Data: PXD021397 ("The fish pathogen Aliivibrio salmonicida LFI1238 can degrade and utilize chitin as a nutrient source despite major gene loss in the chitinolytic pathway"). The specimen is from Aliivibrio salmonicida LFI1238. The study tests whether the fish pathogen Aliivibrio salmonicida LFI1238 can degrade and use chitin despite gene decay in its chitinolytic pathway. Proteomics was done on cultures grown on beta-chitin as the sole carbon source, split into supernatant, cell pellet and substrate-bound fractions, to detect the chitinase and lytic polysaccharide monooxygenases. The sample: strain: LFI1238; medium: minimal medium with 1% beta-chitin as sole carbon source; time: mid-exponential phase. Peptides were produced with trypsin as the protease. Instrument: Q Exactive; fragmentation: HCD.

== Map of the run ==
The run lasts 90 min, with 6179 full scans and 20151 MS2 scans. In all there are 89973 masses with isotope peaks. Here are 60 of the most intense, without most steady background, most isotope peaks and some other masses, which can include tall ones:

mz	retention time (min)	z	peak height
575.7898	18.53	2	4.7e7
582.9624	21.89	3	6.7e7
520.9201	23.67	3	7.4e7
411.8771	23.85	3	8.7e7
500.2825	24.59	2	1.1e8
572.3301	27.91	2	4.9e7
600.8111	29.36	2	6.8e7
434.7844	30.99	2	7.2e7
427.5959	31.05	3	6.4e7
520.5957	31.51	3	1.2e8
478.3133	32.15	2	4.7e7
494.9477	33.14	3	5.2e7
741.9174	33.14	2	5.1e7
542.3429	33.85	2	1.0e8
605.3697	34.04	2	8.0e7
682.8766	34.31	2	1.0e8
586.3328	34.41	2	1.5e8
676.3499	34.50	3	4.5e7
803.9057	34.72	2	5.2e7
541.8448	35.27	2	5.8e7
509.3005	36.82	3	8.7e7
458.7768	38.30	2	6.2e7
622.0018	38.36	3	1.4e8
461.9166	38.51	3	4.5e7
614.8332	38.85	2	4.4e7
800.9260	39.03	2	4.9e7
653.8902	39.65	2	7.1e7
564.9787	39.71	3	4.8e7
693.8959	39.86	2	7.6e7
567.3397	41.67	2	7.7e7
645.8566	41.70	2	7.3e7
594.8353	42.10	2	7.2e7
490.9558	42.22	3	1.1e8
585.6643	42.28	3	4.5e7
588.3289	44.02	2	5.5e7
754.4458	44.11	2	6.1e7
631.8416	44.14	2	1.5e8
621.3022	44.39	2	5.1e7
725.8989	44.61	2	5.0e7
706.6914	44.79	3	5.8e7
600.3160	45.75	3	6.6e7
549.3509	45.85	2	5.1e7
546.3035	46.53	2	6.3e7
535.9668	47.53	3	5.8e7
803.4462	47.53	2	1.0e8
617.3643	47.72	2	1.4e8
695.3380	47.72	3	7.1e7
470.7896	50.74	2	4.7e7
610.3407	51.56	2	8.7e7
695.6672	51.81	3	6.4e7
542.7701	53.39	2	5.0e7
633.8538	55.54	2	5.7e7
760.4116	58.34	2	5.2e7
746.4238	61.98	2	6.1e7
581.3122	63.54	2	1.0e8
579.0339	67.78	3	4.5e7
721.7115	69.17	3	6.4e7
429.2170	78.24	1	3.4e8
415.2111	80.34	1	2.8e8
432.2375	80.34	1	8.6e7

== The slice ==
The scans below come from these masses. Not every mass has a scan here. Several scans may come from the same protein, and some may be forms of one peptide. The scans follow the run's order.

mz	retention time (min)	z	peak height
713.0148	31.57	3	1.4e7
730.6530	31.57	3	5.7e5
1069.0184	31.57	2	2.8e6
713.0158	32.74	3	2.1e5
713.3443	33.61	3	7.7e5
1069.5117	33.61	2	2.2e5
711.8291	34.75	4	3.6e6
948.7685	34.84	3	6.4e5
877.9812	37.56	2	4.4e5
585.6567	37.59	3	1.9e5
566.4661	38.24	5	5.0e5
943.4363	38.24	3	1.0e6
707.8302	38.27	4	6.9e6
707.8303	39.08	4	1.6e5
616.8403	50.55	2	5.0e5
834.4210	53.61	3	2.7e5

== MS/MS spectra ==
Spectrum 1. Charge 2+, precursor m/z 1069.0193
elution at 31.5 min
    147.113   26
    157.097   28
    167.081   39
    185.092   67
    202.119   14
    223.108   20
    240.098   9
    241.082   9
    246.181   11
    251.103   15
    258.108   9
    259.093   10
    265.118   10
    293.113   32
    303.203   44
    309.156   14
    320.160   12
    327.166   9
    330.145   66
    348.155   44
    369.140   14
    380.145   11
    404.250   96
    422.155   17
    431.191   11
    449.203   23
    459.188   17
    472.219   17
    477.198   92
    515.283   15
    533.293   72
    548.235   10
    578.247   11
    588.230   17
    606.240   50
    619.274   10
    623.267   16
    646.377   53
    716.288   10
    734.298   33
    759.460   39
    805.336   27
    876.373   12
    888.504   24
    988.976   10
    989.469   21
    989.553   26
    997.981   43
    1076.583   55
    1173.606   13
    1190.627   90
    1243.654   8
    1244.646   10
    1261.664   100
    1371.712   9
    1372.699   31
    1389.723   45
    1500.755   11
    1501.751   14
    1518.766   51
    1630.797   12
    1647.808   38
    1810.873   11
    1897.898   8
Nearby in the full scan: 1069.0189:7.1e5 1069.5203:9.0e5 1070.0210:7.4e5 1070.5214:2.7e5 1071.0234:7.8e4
Fragment annotation: y1 +K = 147.113; y2 +V = 246.181; y3 +G = 303.203; y4 +T = 404.250; y5 +E = 533.293; y6 +L = 646.377; y7 +L = 759.460; y8 +E = 888.504; y9 +T = 989.553; y10 +S = 1076.583; y11 +N = 1190.627; y12 +A = 1261.664; y13 +Q = 1389.723; y14 +E = 1518.766; y15 +E = 1647.808; y16 +Y = 1810.873; y17 +S = 1897.898; y18^2+ +P = 997.981; b4 = 327.166; b6 +YE = 619.274; b8 +EQ = 876.373; y5-18 = 515.283; y11-17 = 1173.606; y12-18 = 1243.654; y12-17 = 1244.646; y13-18 = 1371.712; y13-17 = 1372.699; y14-18 = 1500.755; y14-17 = 1501.751; y18-18^2+ = 988.976; y18-17^2+ = 989.469; b4-18 = 309.156; b5-18 = 472.219; internal-GV = 157.097; internal-PS-18 = 167.081; internal-PS = 185.092; internal-SY-28 = 223.108; internal-EQ-18 = 240.098; internal-EE-18 = 241.082; internal-SY = 251.103; internal-EQ = 258.108; internal-EE = 259.093; internal-YE-28 = 265.118; internal-YE = 293.113; internal-PSY-18 = 330.145; internal-PSY = 348.155; internal-SYE = 380.145; internal-YEE = 422.155; internal-PSYE = 477.198; internal-PSYEE = 606.240; internal-PSYEEQ = 734.298
Candidate: AAPSYEEQANSTELLETGVK (prob. 0.99)

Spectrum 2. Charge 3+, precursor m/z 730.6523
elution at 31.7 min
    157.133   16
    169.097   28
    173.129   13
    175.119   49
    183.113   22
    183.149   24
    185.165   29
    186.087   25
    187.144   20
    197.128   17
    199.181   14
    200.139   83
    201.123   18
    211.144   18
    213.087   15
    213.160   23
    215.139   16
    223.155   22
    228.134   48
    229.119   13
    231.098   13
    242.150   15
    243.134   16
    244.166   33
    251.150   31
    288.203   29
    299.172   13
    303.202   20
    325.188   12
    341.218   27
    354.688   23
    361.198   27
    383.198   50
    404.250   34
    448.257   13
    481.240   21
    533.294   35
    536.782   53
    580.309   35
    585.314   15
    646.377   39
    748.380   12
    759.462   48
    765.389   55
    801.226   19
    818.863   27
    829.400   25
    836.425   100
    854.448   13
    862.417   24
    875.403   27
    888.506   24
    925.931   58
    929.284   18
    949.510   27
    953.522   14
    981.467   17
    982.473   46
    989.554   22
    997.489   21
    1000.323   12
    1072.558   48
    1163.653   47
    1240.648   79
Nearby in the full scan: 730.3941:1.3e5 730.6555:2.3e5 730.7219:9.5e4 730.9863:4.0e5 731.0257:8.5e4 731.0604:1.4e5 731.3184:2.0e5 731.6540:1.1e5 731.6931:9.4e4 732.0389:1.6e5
Fragment annotation: y3 +GVK = 303.202; y4 +T = 404.250; y5 +E = 533.294; y6 +L = 646.377; y7 +L = 759.462; y8 +E = 888.506; y9 +T = 989.554; b7 = 801.226; b8 +Q = 929.284; b9 +A = 1000.323
Candidate: AAPSYEEQANSTELLETGVK with an iron(III) ion in place of three protons (+52.911 Da) (unlocalised) (prob. 0.40)

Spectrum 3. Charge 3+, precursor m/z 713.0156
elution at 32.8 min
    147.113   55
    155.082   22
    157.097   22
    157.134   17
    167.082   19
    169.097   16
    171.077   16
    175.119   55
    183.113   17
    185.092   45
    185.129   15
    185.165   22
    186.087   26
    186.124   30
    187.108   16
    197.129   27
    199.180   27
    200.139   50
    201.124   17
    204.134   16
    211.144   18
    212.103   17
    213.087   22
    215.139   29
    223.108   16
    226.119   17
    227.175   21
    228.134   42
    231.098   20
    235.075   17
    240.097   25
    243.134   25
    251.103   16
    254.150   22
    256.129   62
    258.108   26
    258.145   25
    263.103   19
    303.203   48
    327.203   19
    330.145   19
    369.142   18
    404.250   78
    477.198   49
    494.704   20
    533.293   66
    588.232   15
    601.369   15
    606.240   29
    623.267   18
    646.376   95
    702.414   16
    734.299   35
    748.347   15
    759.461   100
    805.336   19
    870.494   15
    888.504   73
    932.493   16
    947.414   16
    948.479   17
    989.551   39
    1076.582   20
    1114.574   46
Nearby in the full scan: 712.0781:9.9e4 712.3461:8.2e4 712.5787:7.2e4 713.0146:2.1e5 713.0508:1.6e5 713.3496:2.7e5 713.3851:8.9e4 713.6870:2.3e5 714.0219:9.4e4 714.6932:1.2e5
The same neutral mass as scan 1, in a different charge state. Shared peaks include scan 1's y3, y4, y5, y6, y7, y8, y9 and y10.
Fragment annotation: y1 +K = 147.113; y3 +GV = 303.203; y4 +T = 404.250; y5 +E = 533.293; y6 +L = 646.376; y7 +L = 759.461; y8 +E = 888.504; y9 +T = 989.551; y10 +S = 1076.582; b9 = 947.414; y5-18^2+ = 258.145; y8-18 = 870.494; internal-APS = 256.129; internal-PSYE = 477.198; internal-PSYEE = 606.240; internal-PSYEEQ = 734.299
Candidate: AAPSYEEQANSTELLETGVK (prob. 0.98)

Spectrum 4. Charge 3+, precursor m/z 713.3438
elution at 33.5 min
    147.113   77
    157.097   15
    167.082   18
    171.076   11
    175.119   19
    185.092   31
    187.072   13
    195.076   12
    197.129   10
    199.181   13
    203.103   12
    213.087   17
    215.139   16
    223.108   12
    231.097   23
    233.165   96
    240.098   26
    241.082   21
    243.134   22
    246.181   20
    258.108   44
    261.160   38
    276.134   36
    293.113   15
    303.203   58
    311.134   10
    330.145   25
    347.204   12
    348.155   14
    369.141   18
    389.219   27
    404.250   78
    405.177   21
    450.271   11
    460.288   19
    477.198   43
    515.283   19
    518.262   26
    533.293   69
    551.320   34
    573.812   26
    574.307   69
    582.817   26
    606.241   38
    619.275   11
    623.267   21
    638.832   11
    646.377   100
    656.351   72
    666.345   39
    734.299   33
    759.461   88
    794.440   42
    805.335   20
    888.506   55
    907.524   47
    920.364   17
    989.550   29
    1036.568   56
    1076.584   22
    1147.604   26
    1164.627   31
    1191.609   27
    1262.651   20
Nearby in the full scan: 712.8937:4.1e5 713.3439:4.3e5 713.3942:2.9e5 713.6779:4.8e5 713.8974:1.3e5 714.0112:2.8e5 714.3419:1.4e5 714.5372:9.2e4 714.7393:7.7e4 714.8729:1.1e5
Compared with scan 3, the neutral mass is about 0.98 Da heavier. Shared peaks include scan 3's y3, y4, y5, y6, y7, y8, y9 and y10.
Fragment annotation: y1 +K = 147.113; y2 +V = 246.181; y3 +G = 303.203; y4 +T = 404.250; y5 +E = 533.293; y6 +L = 646.377; y7 +L = 759.461; y8 +E = 888.506; y9 +T = 989.550; y10 +S = 1076.584; y11 +N(+0.98) = 1191.609; y12 +A = 1262.651; b6 = 619.275; y5-18 = 515.283; internal-PSY-18 = 330.145; internal-PSY = 348.155; internal-PSYE = 477.198; internal-PSYEE = 606.241; internal-PSYEEQ = 734.299
Candidate: AAPSYEEQAN(+0.98)STELLETGVK (prob. 0.98)

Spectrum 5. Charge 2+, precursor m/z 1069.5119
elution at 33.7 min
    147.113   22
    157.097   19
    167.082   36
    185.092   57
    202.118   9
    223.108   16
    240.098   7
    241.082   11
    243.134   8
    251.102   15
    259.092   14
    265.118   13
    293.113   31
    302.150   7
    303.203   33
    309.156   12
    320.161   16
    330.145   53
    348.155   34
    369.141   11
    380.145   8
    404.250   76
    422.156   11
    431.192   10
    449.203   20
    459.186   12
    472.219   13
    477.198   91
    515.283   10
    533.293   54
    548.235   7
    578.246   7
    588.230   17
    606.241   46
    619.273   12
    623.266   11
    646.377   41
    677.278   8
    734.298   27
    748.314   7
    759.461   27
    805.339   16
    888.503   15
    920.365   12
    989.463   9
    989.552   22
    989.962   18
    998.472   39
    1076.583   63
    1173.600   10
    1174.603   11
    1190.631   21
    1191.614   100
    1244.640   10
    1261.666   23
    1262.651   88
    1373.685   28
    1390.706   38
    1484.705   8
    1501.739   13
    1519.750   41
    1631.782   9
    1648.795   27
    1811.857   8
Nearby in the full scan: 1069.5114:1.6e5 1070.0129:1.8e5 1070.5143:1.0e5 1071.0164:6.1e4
Same neutral mass as scan 4, at another charge and at about the same time. Recurring here: that scan's y5, y6, y7, y8, y9, y10, y11 and y12.
Fragment annotation: y1 +K = 147.113; y3 +GV = 303.203; y4 +T = 404.250; y5 +E = 533.293; y6 +L = 646.377; y7 +L = 759.461; y8 +E = 888.503; y9 +T = 989.552; y10 +S = 1076.583; y11 +N(+0.98) = 1191.614; y12 +A = 1262.651; y13 +Q = 1390.706; y14 +E = 1519.750; y15 +E = 1648.795; y16 +Y = 1811.857; y18^2+ +PS = 998.472; b6 = 619.273; b7 +E = 748.314; y5-18 = 515.283; y11-18 = 1173.600; y12-18 = 1244.640; y13-17 = 1373.685; y14-18 = 1501.739; y18-18^2+ = 989.463; y18-17^2+ = 989.962; b4-18 = 309.156; b5-18 = 472.219; internal-GV = 157.097; internal-PS-18 = 167.082; internal-PS = 185.092; internal-SY-28 = 223.108; internal-EE-18 = 241.082; internal-EL = 243.134; internal-SY = 251.102; internal-EE = 259.092; internal-YE-28 = 265.118; internal-YE = 293.113; internal-PSY-18 = 330.145; internal-PSY = 348.155; internal-SYE = 380.145; internal-YEE = 422.156; internal-PSYE = 477.198; internal-PSYEE = 606.241; internal-PSYEEQ = 734.298; y11-18 isotope = 1174.603
Candidate: AAPSYEEQAN(+0.98)STELLETGVK (prob. 0.90); alternatively AAPSYEEQ(+0.98)ANSTELLETGVK (prob. 0.05)
Too few site-determining ions to place the modification firmly.

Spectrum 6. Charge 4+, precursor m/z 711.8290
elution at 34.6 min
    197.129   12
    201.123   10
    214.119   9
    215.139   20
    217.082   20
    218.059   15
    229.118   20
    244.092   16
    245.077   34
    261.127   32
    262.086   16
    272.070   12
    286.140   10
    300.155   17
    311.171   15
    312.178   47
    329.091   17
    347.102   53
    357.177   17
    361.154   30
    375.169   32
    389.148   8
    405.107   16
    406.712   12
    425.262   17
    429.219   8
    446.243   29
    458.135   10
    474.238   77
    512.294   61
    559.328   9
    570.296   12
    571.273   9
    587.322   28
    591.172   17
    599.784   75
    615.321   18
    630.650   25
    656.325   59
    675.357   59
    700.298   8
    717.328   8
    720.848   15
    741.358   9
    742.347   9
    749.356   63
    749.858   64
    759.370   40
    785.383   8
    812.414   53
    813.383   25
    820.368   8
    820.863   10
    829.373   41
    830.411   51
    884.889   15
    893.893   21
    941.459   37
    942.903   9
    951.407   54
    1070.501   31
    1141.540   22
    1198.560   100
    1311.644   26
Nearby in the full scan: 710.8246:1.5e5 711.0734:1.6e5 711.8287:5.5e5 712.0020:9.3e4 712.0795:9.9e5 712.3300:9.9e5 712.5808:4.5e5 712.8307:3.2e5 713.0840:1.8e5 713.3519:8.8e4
Fragment annotation: y2 +HR = 312.178; y3 +I = 425.262; y4 +S = 512.294; y5 +Y = 675.357; y6 +H = 812.414; y6^2+ = 406.712; y7 +E = 941.459; y8 +E = 1070.501; y9 +A = 1141.540; y9^2+ = 571.273; y10 +G = 1198.560; y10^2+ = 599.784; y11 +I = 1311.644; y11^2+ = 656.325; y12^2+ +E = 720.848; y13^2+ +G = 749.356; y14^2+ +C(+57.02) = 829.373; y15^2+ +E = 893.893; y16^2+ +D = 951.407; b2 +IM(+15.99) = 261.127; b3 +N = 375.169; b4 +V = 474.238; b5 +L = 587.322; b7 +GD = 759.370; b8 +A = 830.411; y14-18^2+ = 820.368; y14-17^2+ = 820.863; y15-18^2+ = 884.889; y16-17^2+ = 942.903; b2-64 = 197.129; b3-64 = 311.171; b5-17 = 570.296; b7-18 = 741.358; b7-17 = 742.347; b8-17 = 813.383; a4 = 446.243; a5 = 559.328; internal-SI = 201.123; internal-NV = 214.119; internal-DE-28 = 217.082; internal-C(+57.02)G = 218.059; internal-ID = 229.118; internal-GDA = 244.092; internal-DE = 245.077; internal-M(+15.99)N = 262.086; internal-LGD = 286.140; internal-DAI = 300.155; internal-EC(+57.02)G-18 = 329.091; internal-EC(+57.02)G = 347.102; internal-LGDA = 357.177; internal-M(+15.99)NV = 361.154; internal-DEC(+57.02) = 405.107; y13^2+ isotope = 749.858
Candidate: IM(+15.99)NVLGDAIDEC(+57.02)GEIGAEEHYSIHR (prob. 0.99)

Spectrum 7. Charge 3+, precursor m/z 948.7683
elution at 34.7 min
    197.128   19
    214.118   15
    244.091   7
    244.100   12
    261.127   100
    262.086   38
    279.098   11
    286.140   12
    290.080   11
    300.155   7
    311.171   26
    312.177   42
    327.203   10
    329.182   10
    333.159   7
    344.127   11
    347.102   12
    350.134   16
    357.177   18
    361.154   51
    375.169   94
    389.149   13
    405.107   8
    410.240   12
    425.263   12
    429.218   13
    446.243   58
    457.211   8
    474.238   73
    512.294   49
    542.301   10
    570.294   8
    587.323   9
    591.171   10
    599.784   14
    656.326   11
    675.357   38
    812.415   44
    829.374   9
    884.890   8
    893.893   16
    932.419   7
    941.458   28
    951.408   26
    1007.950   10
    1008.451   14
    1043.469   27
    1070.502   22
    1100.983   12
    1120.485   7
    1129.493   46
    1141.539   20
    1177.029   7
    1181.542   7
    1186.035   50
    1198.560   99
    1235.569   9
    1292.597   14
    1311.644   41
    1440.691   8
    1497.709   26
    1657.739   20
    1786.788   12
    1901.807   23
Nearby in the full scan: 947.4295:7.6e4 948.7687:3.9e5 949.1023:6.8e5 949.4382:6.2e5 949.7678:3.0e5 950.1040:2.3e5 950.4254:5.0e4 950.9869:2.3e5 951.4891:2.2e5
The same neutral mass as scan 6, in a different charge state and at about the same time. Recurring here: scan 6's y9, y10, y10^2+, y11, y11^2+, y14^2+, y15^2+ and y16^2+.
Fragment annotation: y2 +HR = 312.177; y3 +I = 425.263; y4 +S = 512.294; y5 +Y = 675.357; y6 +H = 812.415; y7 +E = 941.458; y8 +E = 1070.502; y9 +A = 1141.539; y10 +G = 1198.560; y10^2+ = 599.784; y11 +I = 1311.644; y11^2+ = 656.326; y12 +E = 1440.691; y13 +G = 1497.709; y14 +C(+57.02) = 1657.739; y14^2+ = 829.374; y15 +E = 1786.788; y15^2+ = 893.893; y16 +D = 1901.807; y16^2+ = 951.408; y17^2+ +I = 1007.950; y18^2+ +A = 1043.469; y19^2+ +D = 1100.983; y20^2+ +G = 1129.493; y21^2+ +L = 1186.035; y22^2+ +V = 1235.569; y23^2+ +N = 1292.597; b2 +IM(+15.99) = 261.127; b3 +N = 375.169; b4 +V = 474.238; b5 +L = 587.323; y10-17 = 1181.542; y15-18^2+ = 884.890; y20-18^2+ = 1120.485; y21-18^2+ = 1177.029; b2-64 = 197.128; b3-64 = 311.171; b4-64 = 410.240; b4-17 = 457.211; b5-17 = 570.294; a4 = 446.243; internal-NV = 214.118; internal-GDA = 244.091; internal-M(+15.99)N = 262.086; internal-LGD = 286.140; internal-EC(+57.02) = 290.080; internal-DAI = 300.155; internal-NVL = 327.203; internal-EC(+57.02)G = 347.102; internal-LGDA = 357.177; internal-M(+15.99)NV = 361.154; internal-DEC(+57.02) = 405.107; y17^2+ isotope = 1008.451
Candidate: IM(+15.99)NVLGDAIDEC(+57.02)GEIGAEEHYSIHR (prob. 0.99)

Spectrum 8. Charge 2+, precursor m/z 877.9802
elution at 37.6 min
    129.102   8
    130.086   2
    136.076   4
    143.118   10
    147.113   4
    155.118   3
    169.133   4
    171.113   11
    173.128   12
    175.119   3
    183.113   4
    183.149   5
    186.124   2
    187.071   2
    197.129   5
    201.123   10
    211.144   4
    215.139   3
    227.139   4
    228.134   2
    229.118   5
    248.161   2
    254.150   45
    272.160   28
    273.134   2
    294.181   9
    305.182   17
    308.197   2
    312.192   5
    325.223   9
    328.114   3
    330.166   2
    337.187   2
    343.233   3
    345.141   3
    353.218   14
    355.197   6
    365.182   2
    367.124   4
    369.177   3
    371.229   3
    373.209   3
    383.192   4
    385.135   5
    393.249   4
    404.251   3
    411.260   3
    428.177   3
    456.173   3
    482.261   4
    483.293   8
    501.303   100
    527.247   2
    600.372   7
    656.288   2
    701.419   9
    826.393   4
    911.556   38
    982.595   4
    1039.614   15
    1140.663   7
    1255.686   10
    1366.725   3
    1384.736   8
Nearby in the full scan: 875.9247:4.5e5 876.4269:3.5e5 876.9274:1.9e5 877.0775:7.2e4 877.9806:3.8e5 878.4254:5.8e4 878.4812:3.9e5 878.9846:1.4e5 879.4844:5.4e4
Fragment annotation: y1 +K = 147.113; y2 +T = 248.161; y3 +G = 305.182; y4 +V = 404.251; y5 +P = 501.303; y6 +V = 600.372; y7 +T = 701.419; y9 +PI = 911.556; y10 +A = 982.595; y11 +G = 1039.614; y12 +T = 1140.663; y13 +N(+0.98) = 1255.686; y14 +E = 1384.736; b2 +GL = 171.113; b3 +T = 272.160; b4 +V = 371.229; y1-18 = 129.102; y1-17 = 130.086; y5-18 = 483.293; y14-18 = 1366.725; b3-18 = 254.150; b4-18 = 353.218; b5-18 = 482.261; b9-18 = 826.393; a2 = 143.118; a4 = 343.233; internal-VP-28 = 169.133; internal-TV-28 = 173.128; internal-TV-18 = 183.113; internal-PI-28 = 183.149; internal-VP = 197.129; internal-TV = 201.123; internal-PI = 211.144; internal-LT = 215.139; internal-VE = 229.118; internal-PIT-18 = 294.181; internal-PIT = 312.192; internal-TVE = 330.166; internal-N(+0.98)TGA = 345.141; internal-PVGT = 355.197; internal-PITV = 411.260
Candidate: GLTVEN(+0.98)TGAPITVPVGTK (prob. 0.99)

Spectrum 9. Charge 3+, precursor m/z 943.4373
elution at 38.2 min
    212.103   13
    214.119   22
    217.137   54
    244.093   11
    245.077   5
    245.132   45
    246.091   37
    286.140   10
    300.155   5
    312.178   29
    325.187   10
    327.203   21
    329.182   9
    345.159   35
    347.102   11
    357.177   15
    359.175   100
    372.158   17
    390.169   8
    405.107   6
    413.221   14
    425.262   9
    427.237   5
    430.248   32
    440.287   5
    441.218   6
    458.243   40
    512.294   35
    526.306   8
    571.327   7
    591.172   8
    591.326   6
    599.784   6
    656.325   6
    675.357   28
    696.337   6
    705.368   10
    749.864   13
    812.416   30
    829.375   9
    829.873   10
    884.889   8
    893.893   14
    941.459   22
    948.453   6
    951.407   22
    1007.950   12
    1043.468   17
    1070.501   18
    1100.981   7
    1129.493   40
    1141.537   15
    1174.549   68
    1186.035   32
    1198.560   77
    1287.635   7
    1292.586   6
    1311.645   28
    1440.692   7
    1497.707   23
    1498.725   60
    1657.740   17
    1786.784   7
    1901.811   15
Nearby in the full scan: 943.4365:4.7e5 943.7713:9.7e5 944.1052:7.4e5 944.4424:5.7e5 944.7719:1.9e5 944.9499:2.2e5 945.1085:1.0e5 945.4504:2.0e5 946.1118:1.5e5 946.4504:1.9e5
Compared with scan 7, this peptide measures about 15.99 Da lighter. Shared peaks include scan 7's y16, y16^2+, y17^2+, y18^2+, y19^2+, y20^2+, y21^2+ and y23^2+. Moved by the same mass: scan 7's b2 to 245.132, b3 to 359.175, b4 to 458.243, b5 to 571.327.
Fragment annotation: y2 +HR = 312.178; y3 +I = 425.262; y4 +S = 512.294; y5 +Y = 675.357; y6 +H = 812.416; y7 +E = 941.459; y8 +E = 1070.501; y9 +A = 1141.537; y10 +G = 1198.560; y10^2+ = 599.784; y11 +I = 1311.645; y11^2+ = 656.325; y12 +E = 1440.692; y13 +G = 1497.707; y14 +C(+57.02) = 1657.740; y14^2+ = 829.375; y15 +E = 1786.784; y15^2+ = 893.893; y16 +D = 1901.811; y16^2+ = 951.407; y17^2+ +I = 1007.950; y18^2+ +A = 1043.468; y19^2+ +D = 1100.981; y20^2+ +G = 1129.493; y21^2+ +L = 1186.035; y23^2+ +NV = 1292.586; b2 +IM = 245.132; b3 +N = 359.175; b4 +V = 458.243; b5 +L = 571.327; y15-18^2+ = 884.889; b4-17 = 441.218; a2 = 217.137; a4 = 430.248; internal-NV = 214.119; internal-GDA = 244.093; internal-DE = 245.077; internal-MN = 246.091; internal-LGD = 286.140; internal-DAI = 300.155; internal-NVL = 327.203; internal-MNV = 345.159; internal-EC(+57.02)G = 347.102; internal-LGDA = 357.177; internal-DEC(+57.02) = 405.107; y14^2+ isotope = 829.873
Candidate: IMNVLGDAIDEC(+57.02)GEIGAEEHYSIHR (prob. 0.99)

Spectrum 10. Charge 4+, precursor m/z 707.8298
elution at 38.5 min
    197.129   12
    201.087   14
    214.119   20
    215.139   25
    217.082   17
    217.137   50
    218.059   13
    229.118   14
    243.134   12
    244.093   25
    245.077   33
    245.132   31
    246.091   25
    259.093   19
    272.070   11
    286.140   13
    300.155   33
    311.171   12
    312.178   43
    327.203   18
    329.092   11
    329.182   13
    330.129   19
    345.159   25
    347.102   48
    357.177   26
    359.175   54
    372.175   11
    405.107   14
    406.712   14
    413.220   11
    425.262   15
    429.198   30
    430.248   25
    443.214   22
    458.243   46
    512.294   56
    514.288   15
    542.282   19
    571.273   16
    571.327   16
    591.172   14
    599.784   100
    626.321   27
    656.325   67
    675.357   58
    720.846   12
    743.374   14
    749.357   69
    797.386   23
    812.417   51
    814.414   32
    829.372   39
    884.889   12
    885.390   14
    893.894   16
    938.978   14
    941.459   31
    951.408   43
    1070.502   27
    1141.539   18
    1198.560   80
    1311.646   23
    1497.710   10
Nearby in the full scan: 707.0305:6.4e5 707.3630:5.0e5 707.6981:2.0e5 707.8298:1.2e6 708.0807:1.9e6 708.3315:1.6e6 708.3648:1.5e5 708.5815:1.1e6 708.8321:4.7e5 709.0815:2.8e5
Same neutral mass as scan 9, in a different charge state and at about the same time. The peaks in common include that scan's y10, y10^2+, y11, y11^2+, y13, y14^2+, y15^2+ and y16^2+.
Fragment annotation: y2 +HR = 312.178; y3 +I = 425.262; y4 +S = 512.294; y5 +Y = 675.357; y6 +H = 812.417; y6^2+ = 406.712; y7 +E = 941.459; y8 +E = 1070.502; y9 +A = 1141.539; y9^2+ = 571.273; y10 +G = 1198.560; y10^2+ = 599.784; y11 +I = 1311.646; y11^2+ = 656.325; y12^2+ +E = 720.846; y13 +G = 1497.710; y13^2+ = 749.357; y14^2+ +C(+57.02) = 829.372; y15^2+ +E = 893.894; y16^2+ +D = 951.408; b2 +IM = 245.132; b3 +N = 359.175; b4 +V = 458.243; b5 +L = 571.327; b7 +GD = 743.374; b8 +A = 814.414; y15-18^2+ = 884.889; b8-17 = 797.386; a2 = 217.137; a4 = 430.248; internal-AE = 201.087; internal-NV = 214.119; internal-EI-28 = 215.139; internal-DE-28 = 217.082; internal-C(+57.02)G = 218.059; internal-ID = 229.118; internal-EI = 243.134; internal-GDA = 244.093; internal-DE = 245.077; internal-MN = 246.091; internal-EE = 259.093; internal-LGD = 286.140; internal-DAI = 300.155; internal-NVL = 327.203; internal-EC(+57.02)G-18 = 329.092; internal-AEE = 330.129; internal-MNV = 345.159; internal-EC(+57.02)G = 347.102; internal-LGDA = 357.177; internal-DEC(+57.02) = 405.107; internal-AIDE = 429.198; y15-18^2+ isotope = 885.390
Candidate: IMNVLGDAIDEC(+57.02)GEIGAEEHYSIHR (prob. 0.99)

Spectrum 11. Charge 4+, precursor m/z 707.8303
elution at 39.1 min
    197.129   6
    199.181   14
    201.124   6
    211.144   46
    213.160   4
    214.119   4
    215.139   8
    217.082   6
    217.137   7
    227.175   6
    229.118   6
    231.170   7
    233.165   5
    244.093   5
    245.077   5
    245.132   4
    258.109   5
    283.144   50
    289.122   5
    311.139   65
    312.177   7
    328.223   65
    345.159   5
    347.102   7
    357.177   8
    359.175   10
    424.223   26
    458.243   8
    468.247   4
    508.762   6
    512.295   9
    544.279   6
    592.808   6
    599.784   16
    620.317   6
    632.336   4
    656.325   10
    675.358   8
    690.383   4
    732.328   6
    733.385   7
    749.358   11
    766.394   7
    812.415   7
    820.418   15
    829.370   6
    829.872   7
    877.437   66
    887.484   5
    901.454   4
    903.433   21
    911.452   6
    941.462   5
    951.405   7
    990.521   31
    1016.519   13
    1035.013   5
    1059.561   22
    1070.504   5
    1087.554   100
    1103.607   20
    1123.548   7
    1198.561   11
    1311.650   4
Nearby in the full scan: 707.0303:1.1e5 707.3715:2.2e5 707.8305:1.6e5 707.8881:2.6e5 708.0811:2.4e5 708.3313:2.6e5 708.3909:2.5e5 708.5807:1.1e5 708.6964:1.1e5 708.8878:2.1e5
Same precursor as scan 10. Shared peaks include scan 10's y8, y10, y10^2+, y11, y11^2+, y13^2+, y14^2+ and y16^2+.
Fragment annotation: y2 +HR = 312.177; y4 +SI = 512.295; y5 +Y = 675.358; y6 +H = 812.415; y7 +E = 941.462; y8 +E = 1070.504; y10 +GA = 1198.561; y10^2+ = 599.784; y11 +I = 1311.650; y11^2+ = 656.325; y13^2+ +GE = 749.358; y14^2+ +C(+57.02) = 829.370; y16^2+ +DE = 951.405; b2 +IM = 245.132; b3 +N = 359.175; b4 +V = 458.243; a2 = 217.137; y14^2+ isotope = 829.872
Candidate: IMNVLGDAIDEC(+57.02)GEIGAEEHYSIHR (prob. 0.99)

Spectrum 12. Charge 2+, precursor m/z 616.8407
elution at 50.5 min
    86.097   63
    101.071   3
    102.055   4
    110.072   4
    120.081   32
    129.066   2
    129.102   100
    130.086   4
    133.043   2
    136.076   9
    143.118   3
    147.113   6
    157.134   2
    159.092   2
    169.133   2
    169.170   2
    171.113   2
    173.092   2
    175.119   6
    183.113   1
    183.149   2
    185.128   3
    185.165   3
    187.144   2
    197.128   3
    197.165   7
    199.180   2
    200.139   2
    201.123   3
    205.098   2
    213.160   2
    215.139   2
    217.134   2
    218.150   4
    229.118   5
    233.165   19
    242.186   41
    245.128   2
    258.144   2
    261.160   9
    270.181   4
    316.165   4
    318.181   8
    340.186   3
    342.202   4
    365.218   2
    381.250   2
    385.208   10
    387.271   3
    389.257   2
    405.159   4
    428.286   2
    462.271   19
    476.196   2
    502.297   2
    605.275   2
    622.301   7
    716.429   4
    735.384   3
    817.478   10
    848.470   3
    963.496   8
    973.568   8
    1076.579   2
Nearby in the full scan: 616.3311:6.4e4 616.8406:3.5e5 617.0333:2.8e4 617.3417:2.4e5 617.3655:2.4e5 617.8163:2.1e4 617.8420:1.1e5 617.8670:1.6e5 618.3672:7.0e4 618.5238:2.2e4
Fragment annotation: y1 +K = 147.113; y2 +A = 218.150; y3 +F = 365.218; y4 +P = 462.271; y5 +C(+57.02) = 622.301; y6 +I = 735.384; y7 +L = 848.470; y8 +D = 963.496; y9 +I = 1076.579; b2 +(+57.02)-VI = 270.181; b3 +D = 385.208; y1-17 = 130.086; y2-18 = 200.139; y2-17 = 201.123; y5-17 = 605.275; a1 = 129.102; a2 = 242.186; internal-PF-28 = 217.134; internal-ID = 229.118; internal-PF = 245.128; internal-PFA = 316.165; internal-IDL = 342.202; internal-C(+57.02)PF = 405.159; internal-C(+57.02)PFA = 476.196; imm(L/I) = 86.097; imm(F) = 120.081; imm(C(cam)) = 133.043
Candidate: (+57.02)-VIDLIC(+57.02)PFAK (prob. 0.90)

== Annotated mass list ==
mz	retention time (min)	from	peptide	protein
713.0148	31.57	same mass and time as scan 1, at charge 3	AAPSYEEQANSTELLETGVK	atpD
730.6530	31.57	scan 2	AAPSYEEQANSTELLETGVK and an iron(III) ion in place of three protons (+52.911 Da), position not fixed by the fragments (only a guess)	atpD, if the peptide is right
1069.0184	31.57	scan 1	AAPSYEEQANSTELLETGVK	atpD
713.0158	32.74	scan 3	AAPSYEEQANSTELLETGVK	atpD
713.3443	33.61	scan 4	AAPSYEEQAN(+0.98)STELLETGVK	atpD
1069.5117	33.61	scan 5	AAPSYEEQAN(+0.98)STELLETGVK (site uncertain)	atpD
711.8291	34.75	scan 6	IM(+15.99)NVLGDAIDEC(+57.02)GEIGAEEHYSIHR	atpD
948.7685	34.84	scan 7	IM(+15.99)NVLGDAIDEC(+57.02)GEIGAEEHYSIHR	atpD
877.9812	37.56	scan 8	GLTVEN(+0.98)TGAPITVPVGTK	atpD
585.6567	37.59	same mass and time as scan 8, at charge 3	GLTVEN(+0.98)TGAPITVPVGTK	atpD
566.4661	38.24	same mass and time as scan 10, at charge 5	IMNVLGDAIDEC(+57.02)GEIGAEEHYSIHR	atpD
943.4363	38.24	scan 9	IMNVLGDAIDEC(+57.02)GEIGAEEHYSIHR	atpD
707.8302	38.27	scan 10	IMNVLGDAIDEC(+57.02)GEIGAEEHYSIHR	atpD
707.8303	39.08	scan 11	IMNVLGDAIDEC(+57.02)GEIGAEEHYSIHR	atpD
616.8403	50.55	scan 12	(+57.02)-VIDLIC(+57.02)PFAK	atpD
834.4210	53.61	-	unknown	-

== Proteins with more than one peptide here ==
- Scans 1, 3, 4, 5, 6, 7, 8, 9, 10, 11 and 12: 4 peptides of ATP synthase subunit beta (atpD, B6EHG4). These scans cover residues 66-83 and 88-142 of its 467 residues. Scan 2 may belong here too.